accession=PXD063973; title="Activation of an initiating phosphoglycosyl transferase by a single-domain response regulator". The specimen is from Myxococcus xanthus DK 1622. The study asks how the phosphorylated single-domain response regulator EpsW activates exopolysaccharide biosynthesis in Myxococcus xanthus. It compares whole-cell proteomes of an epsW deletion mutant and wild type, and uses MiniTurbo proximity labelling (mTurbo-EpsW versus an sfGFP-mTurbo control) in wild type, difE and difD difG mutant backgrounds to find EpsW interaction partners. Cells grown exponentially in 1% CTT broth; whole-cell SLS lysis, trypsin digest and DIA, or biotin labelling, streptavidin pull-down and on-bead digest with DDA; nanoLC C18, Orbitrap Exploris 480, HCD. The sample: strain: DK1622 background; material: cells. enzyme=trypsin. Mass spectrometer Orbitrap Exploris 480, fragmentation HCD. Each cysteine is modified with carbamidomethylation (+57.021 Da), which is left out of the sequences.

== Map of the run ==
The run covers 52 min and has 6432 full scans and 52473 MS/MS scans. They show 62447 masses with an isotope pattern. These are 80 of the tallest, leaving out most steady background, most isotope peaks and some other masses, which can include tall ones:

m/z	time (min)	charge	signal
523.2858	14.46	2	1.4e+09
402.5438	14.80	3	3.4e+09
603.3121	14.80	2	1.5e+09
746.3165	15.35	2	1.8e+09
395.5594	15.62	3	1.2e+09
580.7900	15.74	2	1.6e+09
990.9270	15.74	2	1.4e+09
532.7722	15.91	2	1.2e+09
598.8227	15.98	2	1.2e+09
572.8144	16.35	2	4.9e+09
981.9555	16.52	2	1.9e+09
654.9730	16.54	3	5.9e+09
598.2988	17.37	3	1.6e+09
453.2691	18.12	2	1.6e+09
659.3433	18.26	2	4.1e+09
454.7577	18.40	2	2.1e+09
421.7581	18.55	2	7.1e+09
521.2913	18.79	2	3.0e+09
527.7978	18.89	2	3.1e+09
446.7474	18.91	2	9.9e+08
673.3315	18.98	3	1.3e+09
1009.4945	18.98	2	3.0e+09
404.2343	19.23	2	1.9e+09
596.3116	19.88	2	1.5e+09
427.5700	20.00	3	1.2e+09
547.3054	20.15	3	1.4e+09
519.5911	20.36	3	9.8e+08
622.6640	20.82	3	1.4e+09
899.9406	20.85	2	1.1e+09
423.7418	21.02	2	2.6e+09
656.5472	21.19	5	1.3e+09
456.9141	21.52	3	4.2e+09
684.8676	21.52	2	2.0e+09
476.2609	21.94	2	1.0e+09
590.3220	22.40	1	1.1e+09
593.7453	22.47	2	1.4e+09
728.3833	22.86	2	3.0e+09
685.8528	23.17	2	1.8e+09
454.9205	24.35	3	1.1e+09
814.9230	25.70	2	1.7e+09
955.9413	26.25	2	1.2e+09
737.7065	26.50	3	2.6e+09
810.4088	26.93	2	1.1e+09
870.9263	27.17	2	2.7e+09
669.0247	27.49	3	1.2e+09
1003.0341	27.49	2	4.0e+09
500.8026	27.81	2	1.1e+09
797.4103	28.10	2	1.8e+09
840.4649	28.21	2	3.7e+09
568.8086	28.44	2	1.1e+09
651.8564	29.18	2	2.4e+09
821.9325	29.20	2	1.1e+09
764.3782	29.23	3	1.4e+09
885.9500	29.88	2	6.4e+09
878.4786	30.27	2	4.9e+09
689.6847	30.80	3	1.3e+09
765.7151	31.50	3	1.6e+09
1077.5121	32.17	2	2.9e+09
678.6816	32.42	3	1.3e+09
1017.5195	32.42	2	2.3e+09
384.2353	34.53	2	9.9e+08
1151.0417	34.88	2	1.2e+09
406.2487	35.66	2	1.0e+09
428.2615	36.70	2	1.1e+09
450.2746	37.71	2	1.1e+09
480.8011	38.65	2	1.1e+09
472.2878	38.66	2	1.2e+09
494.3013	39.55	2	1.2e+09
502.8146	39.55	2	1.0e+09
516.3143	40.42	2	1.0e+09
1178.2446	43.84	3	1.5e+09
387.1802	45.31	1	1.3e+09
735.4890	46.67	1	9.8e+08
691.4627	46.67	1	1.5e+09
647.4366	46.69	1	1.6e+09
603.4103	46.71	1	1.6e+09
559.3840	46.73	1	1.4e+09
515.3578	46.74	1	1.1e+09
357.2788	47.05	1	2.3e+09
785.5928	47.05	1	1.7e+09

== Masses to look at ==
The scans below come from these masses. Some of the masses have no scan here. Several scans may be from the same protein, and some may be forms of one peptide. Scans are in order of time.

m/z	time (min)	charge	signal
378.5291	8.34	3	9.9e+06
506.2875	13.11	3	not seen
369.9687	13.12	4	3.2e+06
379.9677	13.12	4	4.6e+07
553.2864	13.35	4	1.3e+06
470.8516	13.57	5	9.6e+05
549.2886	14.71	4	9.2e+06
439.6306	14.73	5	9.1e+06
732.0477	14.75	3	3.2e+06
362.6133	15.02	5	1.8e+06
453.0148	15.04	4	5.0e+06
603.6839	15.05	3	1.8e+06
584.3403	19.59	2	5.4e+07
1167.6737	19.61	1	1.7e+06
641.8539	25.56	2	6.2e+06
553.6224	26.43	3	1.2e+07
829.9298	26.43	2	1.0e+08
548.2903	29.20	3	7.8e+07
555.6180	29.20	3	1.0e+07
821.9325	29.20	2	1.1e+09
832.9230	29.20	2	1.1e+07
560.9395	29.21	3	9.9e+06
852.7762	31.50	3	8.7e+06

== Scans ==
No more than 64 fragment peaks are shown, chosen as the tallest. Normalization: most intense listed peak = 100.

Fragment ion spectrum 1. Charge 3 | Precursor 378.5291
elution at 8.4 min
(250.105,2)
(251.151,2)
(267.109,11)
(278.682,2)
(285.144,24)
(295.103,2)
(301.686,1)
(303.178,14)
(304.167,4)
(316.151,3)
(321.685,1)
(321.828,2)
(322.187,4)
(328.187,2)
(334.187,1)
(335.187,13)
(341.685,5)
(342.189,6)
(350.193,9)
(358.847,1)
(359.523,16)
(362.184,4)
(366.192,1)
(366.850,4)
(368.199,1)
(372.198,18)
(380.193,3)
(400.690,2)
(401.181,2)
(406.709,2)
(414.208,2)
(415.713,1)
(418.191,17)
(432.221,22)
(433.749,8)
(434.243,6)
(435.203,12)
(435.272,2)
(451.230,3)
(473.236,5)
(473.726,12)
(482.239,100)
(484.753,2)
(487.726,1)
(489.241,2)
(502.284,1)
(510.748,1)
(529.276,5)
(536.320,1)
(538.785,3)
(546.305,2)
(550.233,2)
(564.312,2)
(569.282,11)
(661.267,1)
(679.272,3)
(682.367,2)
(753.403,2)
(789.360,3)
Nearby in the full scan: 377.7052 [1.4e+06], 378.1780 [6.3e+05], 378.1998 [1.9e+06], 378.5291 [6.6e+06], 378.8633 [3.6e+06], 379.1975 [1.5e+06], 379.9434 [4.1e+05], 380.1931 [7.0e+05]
Fragment ions:
y2	304.167
y3	435.203
y4	550.233
y5	679.272
y6 2+	418.191
y7 2+	482.239
y7 3+	321.828
y8 2+	538.785
y8 3+	359.523
b6 2+	350.193
b7 2+	415.713
y4-NH3 2+	267.109
y5-H2O	661.267
y7-H2O 2+	473.236
y7-NH3 2+	473.726
b6-NH3 2+	341.685
b7-H2O 2+	406.709
RED internal	401.181
KRED internal	529.276
First choice: GLKREDMER
Match confidence: almost certain, 99%
Probable co-eluting peptide: EHIAIHEAGR, charge 3, m/z 378.20; its peaks: y3 303.178, b3 380.193, y4 432.221, b4 451.230, b5 564.312, y5 569.282, y6 682.367, y7 753.403

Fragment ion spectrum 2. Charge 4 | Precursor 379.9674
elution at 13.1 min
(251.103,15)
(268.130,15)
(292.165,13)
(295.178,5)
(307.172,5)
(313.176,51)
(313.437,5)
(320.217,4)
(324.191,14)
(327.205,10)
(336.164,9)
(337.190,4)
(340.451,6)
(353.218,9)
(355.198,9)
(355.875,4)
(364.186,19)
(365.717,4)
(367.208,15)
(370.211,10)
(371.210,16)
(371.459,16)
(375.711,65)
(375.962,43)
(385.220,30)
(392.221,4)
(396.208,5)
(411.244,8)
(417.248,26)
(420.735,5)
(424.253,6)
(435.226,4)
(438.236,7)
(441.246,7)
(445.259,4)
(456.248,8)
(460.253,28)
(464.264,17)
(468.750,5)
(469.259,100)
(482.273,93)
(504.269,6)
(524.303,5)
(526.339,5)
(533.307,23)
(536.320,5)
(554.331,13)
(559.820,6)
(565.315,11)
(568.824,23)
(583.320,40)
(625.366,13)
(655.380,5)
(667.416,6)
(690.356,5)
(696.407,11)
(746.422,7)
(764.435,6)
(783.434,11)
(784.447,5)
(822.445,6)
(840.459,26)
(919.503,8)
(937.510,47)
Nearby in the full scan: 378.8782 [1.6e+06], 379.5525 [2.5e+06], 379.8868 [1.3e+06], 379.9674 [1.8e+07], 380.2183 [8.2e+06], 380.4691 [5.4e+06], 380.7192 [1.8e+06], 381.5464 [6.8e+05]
Fragment ions:
y3	385.220
y4	482.273
y5	583.320
y5 2+	292.165
y6	696.407
y7	783.434
y7 2+	392.221
y8	840.459
y8 2+	420.735
y9	937.510
y9 2+	469.259
y9 3+	313.176
y10 2+	533.307
y10 3+	355.875
y11 2+	568.824
y12 2+	625.366
y12 3+	417.248
b3	268.130
y3-H2O	367.208
y4-H2O	464.264
y5-H2O	565.315
y8-H2O	822.445
y9-H2O	919.503
y9-H2O 2+	460.253
y10-H2O 2+	524.303
y11-H2O 2+	559.820
b3-NH3	251.103
b4-NH3	364.186
b5-NH3	435.226
p-NH3 4+	375.711
Q[Ammonia-loss]VL internal	324.191
PGSI internal	355.198
KPGS internal	370.211
PGSIT internal	456.248
p-NH3 4+ isotope	375.962
First choice: GQ[Ammonia-loss]VLAKPGSITPHTK
Match confidence: more likely than not, 70%
Other possibilities: another sequence or form - less likely, 30%

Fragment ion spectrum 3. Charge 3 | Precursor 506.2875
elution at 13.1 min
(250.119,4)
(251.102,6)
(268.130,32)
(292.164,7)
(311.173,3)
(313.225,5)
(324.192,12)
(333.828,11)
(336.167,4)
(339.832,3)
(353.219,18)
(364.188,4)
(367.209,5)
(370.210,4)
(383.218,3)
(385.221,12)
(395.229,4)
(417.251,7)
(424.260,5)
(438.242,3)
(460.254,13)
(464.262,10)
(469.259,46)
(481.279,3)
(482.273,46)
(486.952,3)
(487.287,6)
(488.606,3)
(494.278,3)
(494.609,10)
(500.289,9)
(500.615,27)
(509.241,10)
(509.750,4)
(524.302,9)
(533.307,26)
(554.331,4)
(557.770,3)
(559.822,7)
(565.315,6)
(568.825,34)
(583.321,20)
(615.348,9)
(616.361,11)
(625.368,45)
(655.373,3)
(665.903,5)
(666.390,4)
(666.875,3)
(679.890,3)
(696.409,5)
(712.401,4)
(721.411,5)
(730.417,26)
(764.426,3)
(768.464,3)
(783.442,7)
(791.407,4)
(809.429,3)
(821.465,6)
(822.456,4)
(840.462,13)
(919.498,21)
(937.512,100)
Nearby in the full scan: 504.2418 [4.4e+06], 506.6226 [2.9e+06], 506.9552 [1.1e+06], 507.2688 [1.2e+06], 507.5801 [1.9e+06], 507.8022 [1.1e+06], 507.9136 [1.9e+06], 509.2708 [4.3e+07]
Fragment ions:
y3	385.221
y4	482.273
y5	583.321
y5 2+	292.164
y6	696.409
y7	783.442
y8	840.462
y9	937.512
y9 2+	469.259
y10 2+	533.307
y11 2+	568.825
y12 2+	625.368
y14 2+	730.417
b3	268.130
y3-H2O	367.209
y4-H2O	464.262
y5-H2O	565.315
y7-H2O 2+	383.218
y8-H2O	822.456
y9-H2O	919.498
y9-H2O 2+	460.254
y10-H2O 2+	524.302
y11-H2O 2+	559.822
y12-H2O 2+	616.361
y13-H2O 2+	665.903
y13-NH3 2+	666.390
y14-H2O 2+	721.411
b3-H2O	250.119
b3-NH3	251.102
b4-NH3	364.188
p-H2O 3+	500.289
p-NH3 3+	500.615
LAK internal	313.225
Q[Ammonia-loss]VL internal	324.192
TPH internal	336.167
KPGS internal	370.210
Q[Ammonia-loss]VLA internal	395.229
First choice: GQ[Ammonia-loss]VLAKPGSITPHTK
Match confidence: more likely than not, 65%
Other possibilities: another sequence or form - less likely, 35%

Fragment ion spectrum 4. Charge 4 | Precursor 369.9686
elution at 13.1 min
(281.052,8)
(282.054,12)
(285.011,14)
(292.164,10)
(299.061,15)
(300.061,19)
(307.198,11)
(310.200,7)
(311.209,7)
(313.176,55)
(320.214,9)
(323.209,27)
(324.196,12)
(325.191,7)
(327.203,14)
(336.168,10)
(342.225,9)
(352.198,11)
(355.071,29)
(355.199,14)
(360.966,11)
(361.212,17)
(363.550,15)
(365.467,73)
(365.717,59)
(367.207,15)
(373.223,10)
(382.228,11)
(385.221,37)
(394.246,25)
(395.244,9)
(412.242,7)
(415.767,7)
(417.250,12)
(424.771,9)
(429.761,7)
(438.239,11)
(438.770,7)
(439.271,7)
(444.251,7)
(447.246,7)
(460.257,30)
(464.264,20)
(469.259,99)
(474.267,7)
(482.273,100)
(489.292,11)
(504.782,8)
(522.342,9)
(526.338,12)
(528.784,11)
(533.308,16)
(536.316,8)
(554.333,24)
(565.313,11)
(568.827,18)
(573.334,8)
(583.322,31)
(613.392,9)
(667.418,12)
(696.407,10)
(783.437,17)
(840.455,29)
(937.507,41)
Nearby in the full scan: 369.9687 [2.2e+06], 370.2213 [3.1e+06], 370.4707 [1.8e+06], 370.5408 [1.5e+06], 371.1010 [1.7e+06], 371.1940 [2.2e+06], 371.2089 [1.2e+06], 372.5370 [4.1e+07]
Fragment ions:
y3	385.221
y4	482.273
y5	583.322
y5 2+	292.164
y6	696.407
y7	783.437
y8	840.455
y9	937.507
y9 2+	469.259
y9 3+	313.176
y10 2+	533.308
y11 2+	568.827
y12 3+	417.250
b13 3+	444.251
y3-H2O	367.207
y4-H2O	464.264
y5-H2O	565.313
y9-H2O 2+	460.257
b3-H2O	323.209
b3-NH3	324.196
b4-H2O	394.246
b5-H2O	522.342
b6-H2O 2+	310.200
b8-H2O 2+	382.228
b9-H2O 2+	438.770
b10-H2O 2+	489.292
p-H2O 4+	365.467
p-NH3 4+	365.717
TPH internal	336.168
PGSI internal	355.199
b9-H2O 2+ isotope	439.271
First choice: QVLAKPGSITPHTK
Match confidence: almost certain, 99%

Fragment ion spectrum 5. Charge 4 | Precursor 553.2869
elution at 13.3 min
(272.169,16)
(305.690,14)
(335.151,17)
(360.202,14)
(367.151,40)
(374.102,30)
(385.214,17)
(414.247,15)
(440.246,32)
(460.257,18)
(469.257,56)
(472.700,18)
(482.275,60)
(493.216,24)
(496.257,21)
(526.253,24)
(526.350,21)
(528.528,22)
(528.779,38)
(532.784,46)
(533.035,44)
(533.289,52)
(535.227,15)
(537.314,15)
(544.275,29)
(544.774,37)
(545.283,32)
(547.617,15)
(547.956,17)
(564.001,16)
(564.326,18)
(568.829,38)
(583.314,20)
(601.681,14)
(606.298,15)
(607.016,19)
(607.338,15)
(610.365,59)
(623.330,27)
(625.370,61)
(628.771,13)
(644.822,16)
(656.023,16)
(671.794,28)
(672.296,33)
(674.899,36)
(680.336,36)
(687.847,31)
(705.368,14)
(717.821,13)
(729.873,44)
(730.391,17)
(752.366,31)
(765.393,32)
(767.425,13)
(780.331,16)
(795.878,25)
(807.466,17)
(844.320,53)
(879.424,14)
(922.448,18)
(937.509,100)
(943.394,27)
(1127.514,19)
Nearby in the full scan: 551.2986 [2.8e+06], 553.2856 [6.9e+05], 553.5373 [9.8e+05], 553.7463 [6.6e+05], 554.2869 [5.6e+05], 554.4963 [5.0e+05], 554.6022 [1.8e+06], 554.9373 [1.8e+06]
Against scan 4, the neutral mass is about 733.27 Da heavier. The peaks in common include that scan's y3, y4, y5, y9, y9 2+ and y11 2+.
Fragment ions:
y3	385.214
y4	482.275
y5	583.314
y9	937.509
y9 2+	469.257
y11 2+	568.829
y12 2+	625.370
y13 2+	674.899
y16 3+	564.001
y17 3+	607.016
y18 3+	656.023
y9-H2O 2+	460.257
b3-H2O	374.102
b7-H2O	844.320
b8-H2O	943.394
b8-NH3 2+	472.700
b10-H2O	1127.514
First choice: EDM[Oxidation]ERGQVLAKPGSITPHTK
Match confidence: almost certain, 99%

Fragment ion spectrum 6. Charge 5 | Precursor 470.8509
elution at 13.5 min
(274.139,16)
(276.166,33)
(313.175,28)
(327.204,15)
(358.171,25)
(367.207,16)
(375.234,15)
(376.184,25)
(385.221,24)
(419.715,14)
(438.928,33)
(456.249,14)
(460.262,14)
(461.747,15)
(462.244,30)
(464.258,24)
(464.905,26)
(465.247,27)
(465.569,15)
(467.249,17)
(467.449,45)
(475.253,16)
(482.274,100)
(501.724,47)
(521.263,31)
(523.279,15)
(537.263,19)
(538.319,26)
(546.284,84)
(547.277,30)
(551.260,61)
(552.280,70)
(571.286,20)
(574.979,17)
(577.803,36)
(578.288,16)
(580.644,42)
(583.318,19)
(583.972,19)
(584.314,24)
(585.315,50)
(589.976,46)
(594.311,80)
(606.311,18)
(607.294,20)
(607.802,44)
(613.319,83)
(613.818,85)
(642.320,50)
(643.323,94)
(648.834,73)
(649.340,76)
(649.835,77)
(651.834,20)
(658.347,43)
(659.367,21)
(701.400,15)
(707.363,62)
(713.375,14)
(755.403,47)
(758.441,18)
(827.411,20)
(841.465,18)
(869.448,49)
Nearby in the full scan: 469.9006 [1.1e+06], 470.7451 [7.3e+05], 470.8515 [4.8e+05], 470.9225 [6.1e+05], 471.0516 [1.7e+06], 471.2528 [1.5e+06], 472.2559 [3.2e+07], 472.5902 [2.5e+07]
Against scan 4, this peptide measures about 873.37 Da heavier. The peaks in common include scan 4's y3, y4, y5 and y9 3+.
Fragment ions:
y3	385.221
y4	482.274
y5	583.318
y9 3+	313.175
b8 2+	501.724
b9 2+	551.260
b10 2+	607.802
b11 2+	643.323
b12 2+	707.363
b14 3+	523.279
b15 3+	552.280
b16 3+	589.976
y3-H2O	367.207
y4-H2O	464.258
y4-NH3	465.247
y9-H2O 2+	460.262
y15-H2O 2+	758.441
p-H2O 5+	467.249
p-NH3 5+	467.449
First choice: REDMERGQVLAKPGSITPHTK
Match confidence: almost certain, 99%

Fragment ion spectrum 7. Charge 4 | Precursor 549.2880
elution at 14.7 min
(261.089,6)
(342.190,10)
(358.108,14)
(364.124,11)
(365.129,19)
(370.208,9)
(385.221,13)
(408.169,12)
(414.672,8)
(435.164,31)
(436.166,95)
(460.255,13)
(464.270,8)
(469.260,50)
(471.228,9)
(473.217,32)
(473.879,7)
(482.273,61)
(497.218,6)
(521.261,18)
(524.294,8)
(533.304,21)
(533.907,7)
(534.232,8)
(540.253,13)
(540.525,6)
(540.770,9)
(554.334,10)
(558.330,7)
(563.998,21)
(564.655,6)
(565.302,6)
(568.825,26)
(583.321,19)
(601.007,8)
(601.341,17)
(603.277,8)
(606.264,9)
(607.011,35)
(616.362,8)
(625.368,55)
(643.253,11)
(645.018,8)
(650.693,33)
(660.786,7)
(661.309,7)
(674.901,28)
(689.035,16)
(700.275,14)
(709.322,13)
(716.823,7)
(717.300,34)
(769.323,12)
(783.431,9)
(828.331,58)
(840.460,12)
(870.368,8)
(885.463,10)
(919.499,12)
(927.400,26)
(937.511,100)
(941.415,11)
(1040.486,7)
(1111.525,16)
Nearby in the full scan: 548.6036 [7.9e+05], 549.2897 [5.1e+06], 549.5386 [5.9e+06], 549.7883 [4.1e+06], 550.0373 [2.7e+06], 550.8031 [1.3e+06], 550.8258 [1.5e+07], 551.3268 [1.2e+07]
Compared with scan 5, this peptide measures about 16.00 Da lighter. The peaks in common include scan 5's y5, y9, y9 2+, y11 2+, y12 2+, y13 2+, y16 3+ and y17 3+. Moved by the same mass, divided by the ion's charge: scan 5's y18 3+ to 650.693.
Fragment ions:
y3	385.221
y4	482.273
y5	583.321
y7	783.431
y8	840.460
y9	937.511
y9 2+	469.260
y10 2+	533.304
y11 2+	568.825
y12 2+	625.368
y13 2+	674.901
y16 3+	563.998
y17 3+	607.011
y18 3+	650.693
y19 3+	689.035
y9-H2O	919.499
y9-H2O 2+	460.255
y12-H2O 2+	616.362
b3-H2O	358.108
b5-H2O	643.253
b6-H2O	700.275
b7-H2O	828.331
b7-H2O 2+	414.672
b8-H2O	927.400
b9-H2O	1040.486
b10-H2O	1111.525
ME internal	261.089
RGQ internal	342.190
KPGS internal	370.208
First choice: EDMERGQVLAKPGSITPHTK
Match confidence: almost certain, 99%

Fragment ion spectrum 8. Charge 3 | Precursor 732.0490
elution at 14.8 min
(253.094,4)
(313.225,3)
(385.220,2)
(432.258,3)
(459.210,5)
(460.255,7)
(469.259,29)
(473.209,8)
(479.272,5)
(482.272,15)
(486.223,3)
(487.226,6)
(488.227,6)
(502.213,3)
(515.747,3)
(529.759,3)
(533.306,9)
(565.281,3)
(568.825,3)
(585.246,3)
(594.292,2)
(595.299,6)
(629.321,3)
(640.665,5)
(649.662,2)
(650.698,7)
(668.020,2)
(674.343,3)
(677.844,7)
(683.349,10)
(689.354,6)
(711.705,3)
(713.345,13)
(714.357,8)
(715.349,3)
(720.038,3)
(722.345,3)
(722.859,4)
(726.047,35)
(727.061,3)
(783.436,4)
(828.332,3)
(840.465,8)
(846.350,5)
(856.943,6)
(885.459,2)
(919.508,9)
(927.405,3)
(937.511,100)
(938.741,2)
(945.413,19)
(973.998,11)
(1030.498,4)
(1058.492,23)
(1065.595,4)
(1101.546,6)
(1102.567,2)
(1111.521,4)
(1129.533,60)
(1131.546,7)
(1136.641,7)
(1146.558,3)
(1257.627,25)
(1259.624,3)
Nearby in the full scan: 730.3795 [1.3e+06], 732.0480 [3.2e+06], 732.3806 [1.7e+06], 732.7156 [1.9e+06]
Same neutral mass as scan 7, in a different charge state and at about the same time. Shared peaks include scan 7's y3, y4, y7, y8, y9, y9 2+, y10 2+ and y11 2+.
Fragment ions:
y3	385.220
y4	482.272
y7	783.436
y8	840.465
y9	937.511
y9 2+	469.259
y10 2+	533.306
y11	1136.641
y11 2+	568.825
b7	846.350
b8	945.413
b8 2+	473.209
b9	1058.492
b10	1129.533
b11	1257.627
b11 2+	629.321
b12 2+	677.844
b16 2+	856.943
b18 2+	973.998
y9-H2O	919.508
y9-H2O 2+	460.255
b7-H2O	828.332
b8-H2O	927.405
b10-H2O	1111.521
a9	1030.498
p-H2O 3+	726.047
LAK internal	313.225
First choice: EDMERGQVLAKPGSITPHTK
Match confidence: almost certain, 99%

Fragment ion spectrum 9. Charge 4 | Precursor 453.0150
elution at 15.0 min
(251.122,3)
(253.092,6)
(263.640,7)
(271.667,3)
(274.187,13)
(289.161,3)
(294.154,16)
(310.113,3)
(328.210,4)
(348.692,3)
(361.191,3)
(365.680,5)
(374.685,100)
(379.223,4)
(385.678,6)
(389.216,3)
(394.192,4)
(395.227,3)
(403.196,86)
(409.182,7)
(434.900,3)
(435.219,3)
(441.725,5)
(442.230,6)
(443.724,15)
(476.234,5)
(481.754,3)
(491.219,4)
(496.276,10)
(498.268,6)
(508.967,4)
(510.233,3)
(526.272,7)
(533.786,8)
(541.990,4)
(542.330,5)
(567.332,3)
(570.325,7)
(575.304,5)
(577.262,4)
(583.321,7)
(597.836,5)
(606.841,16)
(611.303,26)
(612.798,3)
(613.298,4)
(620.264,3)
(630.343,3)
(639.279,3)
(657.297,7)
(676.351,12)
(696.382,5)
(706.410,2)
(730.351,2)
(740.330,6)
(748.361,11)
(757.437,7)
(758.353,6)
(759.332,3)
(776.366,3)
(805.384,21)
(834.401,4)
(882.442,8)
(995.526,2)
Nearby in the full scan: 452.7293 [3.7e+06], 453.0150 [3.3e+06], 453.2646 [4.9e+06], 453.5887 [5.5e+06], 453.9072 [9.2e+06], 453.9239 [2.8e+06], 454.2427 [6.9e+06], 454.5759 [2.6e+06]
Fragment ions:
y6	757.437
y6 2+	379.223
y11 2+	606.841
y13 2+	706.410
y14 3+	508.967
y15 3+	541.990
y11-H2O 2+	597.836
First choice: GQVLAKPGSITPHTKFK
Match confidence: highly likely, 90%
Probable co-eluting peptide: GHVALGEGLHDVR, charge 3, m/z 453.91; its peaks: y2 274.187, b3 294.154, y3 389.216, y4 526.272, y6 696.382, y8 882.442, y9 995.526

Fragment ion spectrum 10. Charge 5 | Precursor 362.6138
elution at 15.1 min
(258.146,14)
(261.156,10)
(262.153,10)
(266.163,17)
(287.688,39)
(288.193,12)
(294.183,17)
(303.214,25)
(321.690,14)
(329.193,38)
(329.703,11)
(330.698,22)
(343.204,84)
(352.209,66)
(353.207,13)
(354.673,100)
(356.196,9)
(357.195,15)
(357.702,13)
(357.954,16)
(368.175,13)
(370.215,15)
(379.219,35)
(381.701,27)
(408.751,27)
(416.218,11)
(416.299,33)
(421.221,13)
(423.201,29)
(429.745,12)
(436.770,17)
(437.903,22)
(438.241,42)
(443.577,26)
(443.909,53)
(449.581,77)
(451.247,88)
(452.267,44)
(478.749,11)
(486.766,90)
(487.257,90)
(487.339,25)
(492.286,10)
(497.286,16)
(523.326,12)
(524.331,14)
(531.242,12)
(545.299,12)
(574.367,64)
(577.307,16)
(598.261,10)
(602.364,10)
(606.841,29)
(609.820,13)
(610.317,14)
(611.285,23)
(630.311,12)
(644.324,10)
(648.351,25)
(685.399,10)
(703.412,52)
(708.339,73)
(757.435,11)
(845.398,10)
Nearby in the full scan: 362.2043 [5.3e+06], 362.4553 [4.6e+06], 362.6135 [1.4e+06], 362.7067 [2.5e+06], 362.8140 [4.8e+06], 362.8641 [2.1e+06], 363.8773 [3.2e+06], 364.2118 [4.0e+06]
The same neutral mass as scan 9, in a different charge state and at about the same time. Recurring here: that scan's y6, y6 2+ and y11 2+.
Fragment ions:
y2	294.183
y4	523.326
y5 2+	330.698
y6	757.435
y6 2+	379.219
y7 2+	429.745
y11 2+	606.841
y5-H2O 2+	321.690
y6-H2O 2+	370.215
First choice: GQVLAKPGSITPHTKFK
Match confidence: highly likely, 90%
Probable co-eluting peptide: VKEGESIESALKR, charge 4, m/z 362.20; its peaks: y2 303.214, y3 416.299, y4 487.339, y5 574.367, b6 630.311, y6 703.412

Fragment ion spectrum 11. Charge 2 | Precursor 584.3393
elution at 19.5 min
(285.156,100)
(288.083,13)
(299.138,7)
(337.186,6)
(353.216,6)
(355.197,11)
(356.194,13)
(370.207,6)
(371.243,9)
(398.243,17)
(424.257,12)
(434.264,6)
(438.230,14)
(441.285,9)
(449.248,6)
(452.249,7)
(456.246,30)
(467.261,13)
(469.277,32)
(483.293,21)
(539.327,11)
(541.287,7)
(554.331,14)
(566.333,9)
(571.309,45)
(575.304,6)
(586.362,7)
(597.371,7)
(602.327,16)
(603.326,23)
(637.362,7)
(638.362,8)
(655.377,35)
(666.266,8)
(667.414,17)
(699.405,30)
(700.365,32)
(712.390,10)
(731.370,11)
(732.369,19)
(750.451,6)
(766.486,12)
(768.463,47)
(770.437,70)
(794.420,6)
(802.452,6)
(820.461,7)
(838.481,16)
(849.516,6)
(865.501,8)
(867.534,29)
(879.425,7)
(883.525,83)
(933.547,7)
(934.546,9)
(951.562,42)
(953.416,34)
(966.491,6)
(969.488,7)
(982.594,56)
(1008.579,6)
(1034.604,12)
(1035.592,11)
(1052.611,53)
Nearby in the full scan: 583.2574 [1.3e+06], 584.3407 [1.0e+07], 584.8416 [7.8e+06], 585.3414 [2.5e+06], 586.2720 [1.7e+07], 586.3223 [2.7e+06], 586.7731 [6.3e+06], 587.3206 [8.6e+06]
Fragment ions:
y6	571.309
y7	699.405
y8	770.437
y9	883.525
y10	982.594
b3	285.156
b4	398.243
b5	469.277
b6	597.371
b9	838.481
b10	951.562
b11	1052.611
y5-H2O	456.246
b5-NH3	452.249
b9-H2O	820.461
b10-H2O	933.547
b11-H2O	1034.604
b11-NH3	1035.592
a5	441.285
PGSI internal	355.197
KPGS internal	370.207
First choice: GQVLAKPGSITP
Match confidence: almost certain, 99%

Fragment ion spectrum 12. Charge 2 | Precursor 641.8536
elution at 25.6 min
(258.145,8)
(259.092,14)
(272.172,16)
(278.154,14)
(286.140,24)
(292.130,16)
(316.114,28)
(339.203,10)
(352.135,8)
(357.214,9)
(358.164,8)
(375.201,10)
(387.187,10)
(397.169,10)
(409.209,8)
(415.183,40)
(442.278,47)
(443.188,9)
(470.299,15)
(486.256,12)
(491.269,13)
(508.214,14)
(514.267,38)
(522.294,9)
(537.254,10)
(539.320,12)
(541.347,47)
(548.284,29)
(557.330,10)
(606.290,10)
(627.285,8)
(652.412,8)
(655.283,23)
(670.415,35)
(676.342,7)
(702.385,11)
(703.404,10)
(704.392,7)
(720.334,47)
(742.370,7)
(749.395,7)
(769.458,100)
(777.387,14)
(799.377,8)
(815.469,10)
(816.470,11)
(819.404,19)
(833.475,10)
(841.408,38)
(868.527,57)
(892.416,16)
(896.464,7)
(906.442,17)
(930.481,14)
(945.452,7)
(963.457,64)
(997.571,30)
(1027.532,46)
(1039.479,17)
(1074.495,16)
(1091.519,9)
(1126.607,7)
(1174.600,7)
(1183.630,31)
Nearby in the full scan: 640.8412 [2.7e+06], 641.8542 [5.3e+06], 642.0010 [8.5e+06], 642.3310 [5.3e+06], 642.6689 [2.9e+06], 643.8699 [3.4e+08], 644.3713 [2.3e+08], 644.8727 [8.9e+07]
Fragment ions:
y2	272.172
y4	442.278
y5	541.347
y7	769.458
y8	868.527
y9	997.571
y10	1126.607
y11	1183.630
b3	286.140
b4	415.183
b4-H2O	397.169
a3	258.145
a4	387.187
GEE internal	316.114
EEV internal	358.164
First choice: VGEEVEVVGLRP
Match confidence: almost certain, 99%

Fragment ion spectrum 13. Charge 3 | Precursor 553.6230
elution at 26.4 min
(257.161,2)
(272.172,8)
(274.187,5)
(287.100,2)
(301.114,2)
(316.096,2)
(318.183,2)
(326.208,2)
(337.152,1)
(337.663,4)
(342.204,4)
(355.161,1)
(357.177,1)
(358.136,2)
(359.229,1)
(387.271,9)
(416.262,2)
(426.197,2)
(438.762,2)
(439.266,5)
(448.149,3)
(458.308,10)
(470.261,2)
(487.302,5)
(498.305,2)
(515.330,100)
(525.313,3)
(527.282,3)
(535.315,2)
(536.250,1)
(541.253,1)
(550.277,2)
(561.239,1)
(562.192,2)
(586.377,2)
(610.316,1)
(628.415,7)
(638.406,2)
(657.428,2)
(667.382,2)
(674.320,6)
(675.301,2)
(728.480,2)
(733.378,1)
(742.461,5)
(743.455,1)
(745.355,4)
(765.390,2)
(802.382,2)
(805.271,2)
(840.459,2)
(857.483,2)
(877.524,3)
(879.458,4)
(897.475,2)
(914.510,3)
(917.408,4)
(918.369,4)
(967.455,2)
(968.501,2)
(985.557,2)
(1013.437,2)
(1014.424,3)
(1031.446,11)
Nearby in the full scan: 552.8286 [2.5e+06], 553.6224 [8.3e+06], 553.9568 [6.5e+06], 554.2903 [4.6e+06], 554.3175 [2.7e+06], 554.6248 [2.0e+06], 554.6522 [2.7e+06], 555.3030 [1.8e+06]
Fragment ions:
y2	274.187
y3	387.271
y4	458.308
y5	515.330
y6	628.415
y7	742.461
y8	857.483
y9	914.510
b3	342.204
b4	470.261
b5	527.282
b6	674.320
b7	745.355
b8	802.382
b9	917.408
b10	1031.446
y2-NH3	257.161
y5-NH3	498.305
y8-NH3	840.459
y9-NH3	897.475
b6-CH4SO	610.316
b10-CH4SO	967.455
b10-H2O	1013.437
b10-NH3	1014.424
GDN internal	287.100
DQG internal	301.114
LDQ internal	357.177
AGDN internal	358.136
DQGM[Oxidation] internal	448.149
First choice: LLDQGM[Oxidation]AGDNIGALVR
Match confidence: almost certain, 99%

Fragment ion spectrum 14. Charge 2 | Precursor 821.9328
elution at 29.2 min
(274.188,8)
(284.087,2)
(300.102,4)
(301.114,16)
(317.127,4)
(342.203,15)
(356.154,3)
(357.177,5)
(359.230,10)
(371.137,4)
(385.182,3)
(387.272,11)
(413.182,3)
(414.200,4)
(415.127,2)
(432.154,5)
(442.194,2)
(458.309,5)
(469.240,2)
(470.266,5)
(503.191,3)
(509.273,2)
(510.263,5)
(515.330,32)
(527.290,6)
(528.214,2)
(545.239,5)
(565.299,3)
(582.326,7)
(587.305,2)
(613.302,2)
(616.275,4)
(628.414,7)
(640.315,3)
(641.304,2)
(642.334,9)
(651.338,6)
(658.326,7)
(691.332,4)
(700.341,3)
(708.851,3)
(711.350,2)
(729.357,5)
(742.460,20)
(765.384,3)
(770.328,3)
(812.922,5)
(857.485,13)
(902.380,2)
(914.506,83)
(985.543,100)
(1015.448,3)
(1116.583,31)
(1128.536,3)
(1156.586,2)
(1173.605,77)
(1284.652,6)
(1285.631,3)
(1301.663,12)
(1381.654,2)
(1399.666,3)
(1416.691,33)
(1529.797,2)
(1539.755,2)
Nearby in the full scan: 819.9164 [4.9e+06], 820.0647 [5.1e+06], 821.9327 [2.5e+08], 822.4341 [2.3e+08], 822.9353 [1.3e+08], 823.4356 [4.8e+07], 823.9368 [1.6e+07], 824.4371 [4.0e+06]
Against scan 13, this peptide measures about 16.00 Da lighter. Shared peaks include scan 13's y2, y3, y4, y5, y6, y7, y8 and y9. Shifted by that mass: scan 13's b6 to 658.326, b7 to 729.357, b10 to 1015.448.
Fragment ions:
y2	274.188
y3	387.272
y4	458.309
y5	515.330
y6	628.414
y7	742.460
y8	857.485
y9	914.506
y10	985.543
y11	1116.583
y12	1173.605
y12 2+	587.305
y13	1301.663
y13 2+	651.338
y14	1416.691
y14 2+	708.851
y15 2+	765.384
b3	342.203
b4	470.266
b6	658.326
b7	729.357
b10	1015.448
b11	1128.536
y12-NH3	1156.586
y13-H2O 2+	642.334
y14-NH3	1399.666
y14-NH3 2+	700.341
b5-H2O	509.273
b6-H2O	640.315
b7-H2O	711.350
p-H2O 2+	812.922
DQG internal	301.114
QGM internal	317.127
LDQ internal	357.177
LDQG internal	414.200
DQGM internal	432.154
First choice: LLDQGMAGDNIGALVR
Match confidence: almost certain, 99%

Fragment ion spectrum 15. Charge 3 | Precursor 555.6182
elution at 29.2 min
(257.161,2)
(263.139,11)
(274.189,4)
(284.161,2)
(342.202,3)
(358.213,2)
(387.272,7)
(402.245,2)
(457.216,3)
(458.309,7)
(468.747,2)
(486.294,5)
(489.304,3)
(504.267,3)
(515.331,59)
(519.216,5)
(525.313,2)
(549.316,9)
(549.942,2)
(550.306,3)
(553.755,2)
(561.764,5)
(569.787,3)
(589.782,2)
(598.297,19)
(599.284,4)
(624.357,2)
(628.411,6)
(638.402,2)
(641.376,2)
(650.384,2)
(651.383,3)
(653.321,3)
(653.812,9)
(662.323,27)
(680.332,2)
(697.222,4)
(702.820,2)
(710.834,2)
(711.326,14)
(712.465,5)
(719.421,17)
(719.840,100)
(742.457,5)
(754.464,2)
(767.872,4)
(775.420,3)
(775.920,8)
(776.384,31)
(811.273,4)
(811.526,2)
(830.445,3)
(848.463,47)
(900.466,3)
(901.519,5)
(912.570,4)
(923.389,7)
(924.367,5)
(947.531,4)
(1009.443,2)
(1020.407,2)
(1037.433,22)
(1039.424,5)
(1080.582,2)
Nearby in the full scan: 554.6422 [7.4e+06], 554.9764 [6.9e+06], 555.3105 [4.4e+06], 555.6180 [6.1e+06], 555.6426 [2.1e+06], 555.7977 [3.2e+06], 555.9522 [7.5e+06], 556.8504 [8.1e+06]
Against scan 14, the neutral mass is about 21.98 Da heavier. Shared peaks include that scan's b3, y2, y3, y4, y5, y6 and y7. Shifted by that mass, divided by the ion's charge: scan 14's b10 to 1037.433, y12 2+ to 598.297, y13 2+ to 662.323, y14 2+ to 719.840, y15 2+ to 776.384.
Fragment ions:
y2	274.189
y3	387.272
y4	458.309
y5	515.331
y6	628.411
y7	742.457
y9 2+	468.747
y10 2+	504.267
y11 2+	569.787
y12 2+	598.297
y13 2+	662.323
y14 2+	719.840
y15 2+	776.384
b3	342.202
b9	923.389
b10	1037.433
y2-NH3	257.161
y12-NH3 2+	589.782
y13-H2O 2+	653.321
y13-NH3 2+	653.812
y14-H2O 2+	710.834
y14-NH3 2+	711.326
y15-NH3 2+	767.872
b10-NH3	1020.407
a10	1009.443
p-NH3 3+	549.942
First choice: LLDQGMAGDNIGALVR, carrying a sodium ion in place of a proton (+21.982 Da) at an undetermined site
Match confidence: highly likely, 90%

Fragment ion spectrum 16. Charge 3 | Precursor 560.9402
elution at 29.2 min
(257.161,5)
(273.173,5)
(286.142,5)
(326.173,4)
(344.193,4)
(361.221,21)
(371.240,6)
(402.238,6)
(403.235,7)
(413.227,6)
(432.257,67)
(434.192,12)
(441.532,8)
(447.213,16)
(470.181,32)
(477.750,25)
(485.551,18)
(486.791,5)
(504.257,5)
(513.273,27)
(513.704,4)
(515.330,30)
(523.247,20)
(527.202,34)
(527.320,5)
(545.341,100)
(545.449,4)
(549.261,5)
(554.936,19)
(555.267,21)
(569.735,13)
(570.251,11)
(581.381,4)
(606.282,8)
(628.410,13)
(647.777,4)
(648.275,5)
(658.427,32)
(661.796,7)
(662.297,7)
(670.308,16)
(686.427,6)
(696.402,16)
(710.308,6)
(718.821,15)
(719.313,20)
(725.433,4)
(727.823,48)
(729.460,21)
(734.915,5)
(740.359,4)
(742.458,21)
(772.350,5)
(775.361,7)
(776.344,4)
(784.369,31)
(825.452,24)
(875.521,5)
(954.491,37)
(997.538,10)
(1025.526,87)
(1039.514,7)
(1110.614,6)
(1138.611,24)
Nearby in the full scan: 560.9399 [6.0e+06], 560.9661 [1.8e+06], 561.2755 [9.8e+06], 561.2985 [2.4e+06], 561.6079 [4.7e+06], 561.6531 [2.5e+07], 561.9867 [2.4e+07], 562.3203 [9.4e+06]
Fragment ions:
y5	515.330
y6	628.410
y7	742.458
y12 2+	606.282
y13 2+	670.308
y14 2+	727.823
y14 3+	485.551
y15 2+	784.369
y15 3+	523.247
y2-NH3	257.161
y7-NH3	725.433
y13-NH3 2+	661.796
y14-H2O 2+	718.821
y14-NH3 2+	719.313
y15-H2O 2+	775.361
p-H2O 3+	554.936
p-NH3 3+	555.267
y13-NH3 2+ isotope	662.297
First choice: LLDQGMAGDNIGALVR, carrying a calcium ion in place of two protons (+37.947 Da) at an undetermined site
Match confidence: about even, 40%
Other possibilities: another sequence or form - about even, 60%

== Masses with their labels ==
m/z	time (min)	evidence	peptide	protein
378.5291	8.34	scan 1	GLKREDMER	tuf1 (or a close relative)
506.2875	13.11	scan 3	GQ[Ammonia-loss]VLAKPGSITPHTK (uncertain)	tuf1 (or a close relative), if the peptide is right
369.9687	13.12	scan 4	QVLAKPGSITPHTK	tuf1 (or a close relative)
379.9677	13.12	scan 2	GQ[Ammonia-loss]VLAKPGSITPHTK (uncertain)	tuf1 (or a close relative), if the peptide is right
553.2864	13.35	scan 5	EDM[Oxidation]ERGQVLAKPGSITPHTK	tuf1 (or a close relative)
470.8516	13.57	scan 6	REDMERGQVLAKPGSITPHTK	tuf1 (or a close relative)
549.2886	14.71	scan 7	EDMERGQVLAKPGSITPHTK	tuf1 (or a close relative)
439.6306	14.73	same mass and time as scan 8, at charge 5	EDMERGQVLAKPGSITPHTK	tuf1 (or a close relative)
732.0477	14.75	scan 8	EDMERGQVLAKPGSITPHTK	tuf1 (or a close relative)
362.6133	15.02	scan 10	GQVLAKPGSITPHTKFK	tuf1 (or a close relative)
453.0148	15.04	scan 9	GQVLAKPGSITPHTKFK	tuf1 (or a close relative)
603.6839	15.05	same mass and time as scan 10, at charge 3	GQVLAKPGSITPHTKFK	tuf1 (or a close relative)
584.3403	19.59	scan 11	GQVLAKPGSITP	tuf1 (or a close relative)
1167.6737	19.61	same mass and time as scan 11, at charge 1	GQVLAKPGSITP	tuf1 (or a close relative)
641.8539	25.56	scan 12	VGEEVEVVGLRP	tuf1 (or a close relative)
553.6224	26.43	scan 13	LLDQGM[Oxidation]AGDNIGALVR	tuf1 (or a close relative)
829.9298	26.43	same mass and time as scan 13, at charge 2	LLDQGM[Oxidation]AGDNIGALVR	tuf1 (or a close relative)
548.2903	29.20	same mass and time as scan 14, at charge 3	LLDQGMAGDNIGALVR	tuf1 (or a close relative)
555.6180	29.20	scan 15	LLDQGMAGDNIGALVR with a sodium ion in place of a proton (+21.982 Da); the site is not settled	tuf1 (or a close relative)
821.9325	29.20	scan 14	LLDQGMAGDNIGALVR	tuf1 (or a close relative)
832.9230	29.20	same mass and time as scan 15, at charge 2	LLDQGMAGDNIGALVR with a sodium ion in place of a proton (+21.982 Da) (unlocalised)	tuf1 (or a close relative)
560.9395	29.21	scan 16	LLDQGMAGDNIGALVR + a calcium ion in place of two protons (+37.947 Da) (site open) (only a guess)	tuf1 (or a close relative), if the peptide is right
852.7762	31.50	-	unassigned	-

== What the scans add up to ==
- Scans 1, 4, 5, 6, 7, 8, 9, 10, 11, 12, 13, 14 and 15: 8 peptides of Elongation factor Tu 1 (tuf1, Q1D7V1). These scans cover residues 241-252 and 267-308 of its 396 residues. Each could also come from a close relative. Scans 2, 3 and 16 may belong here too.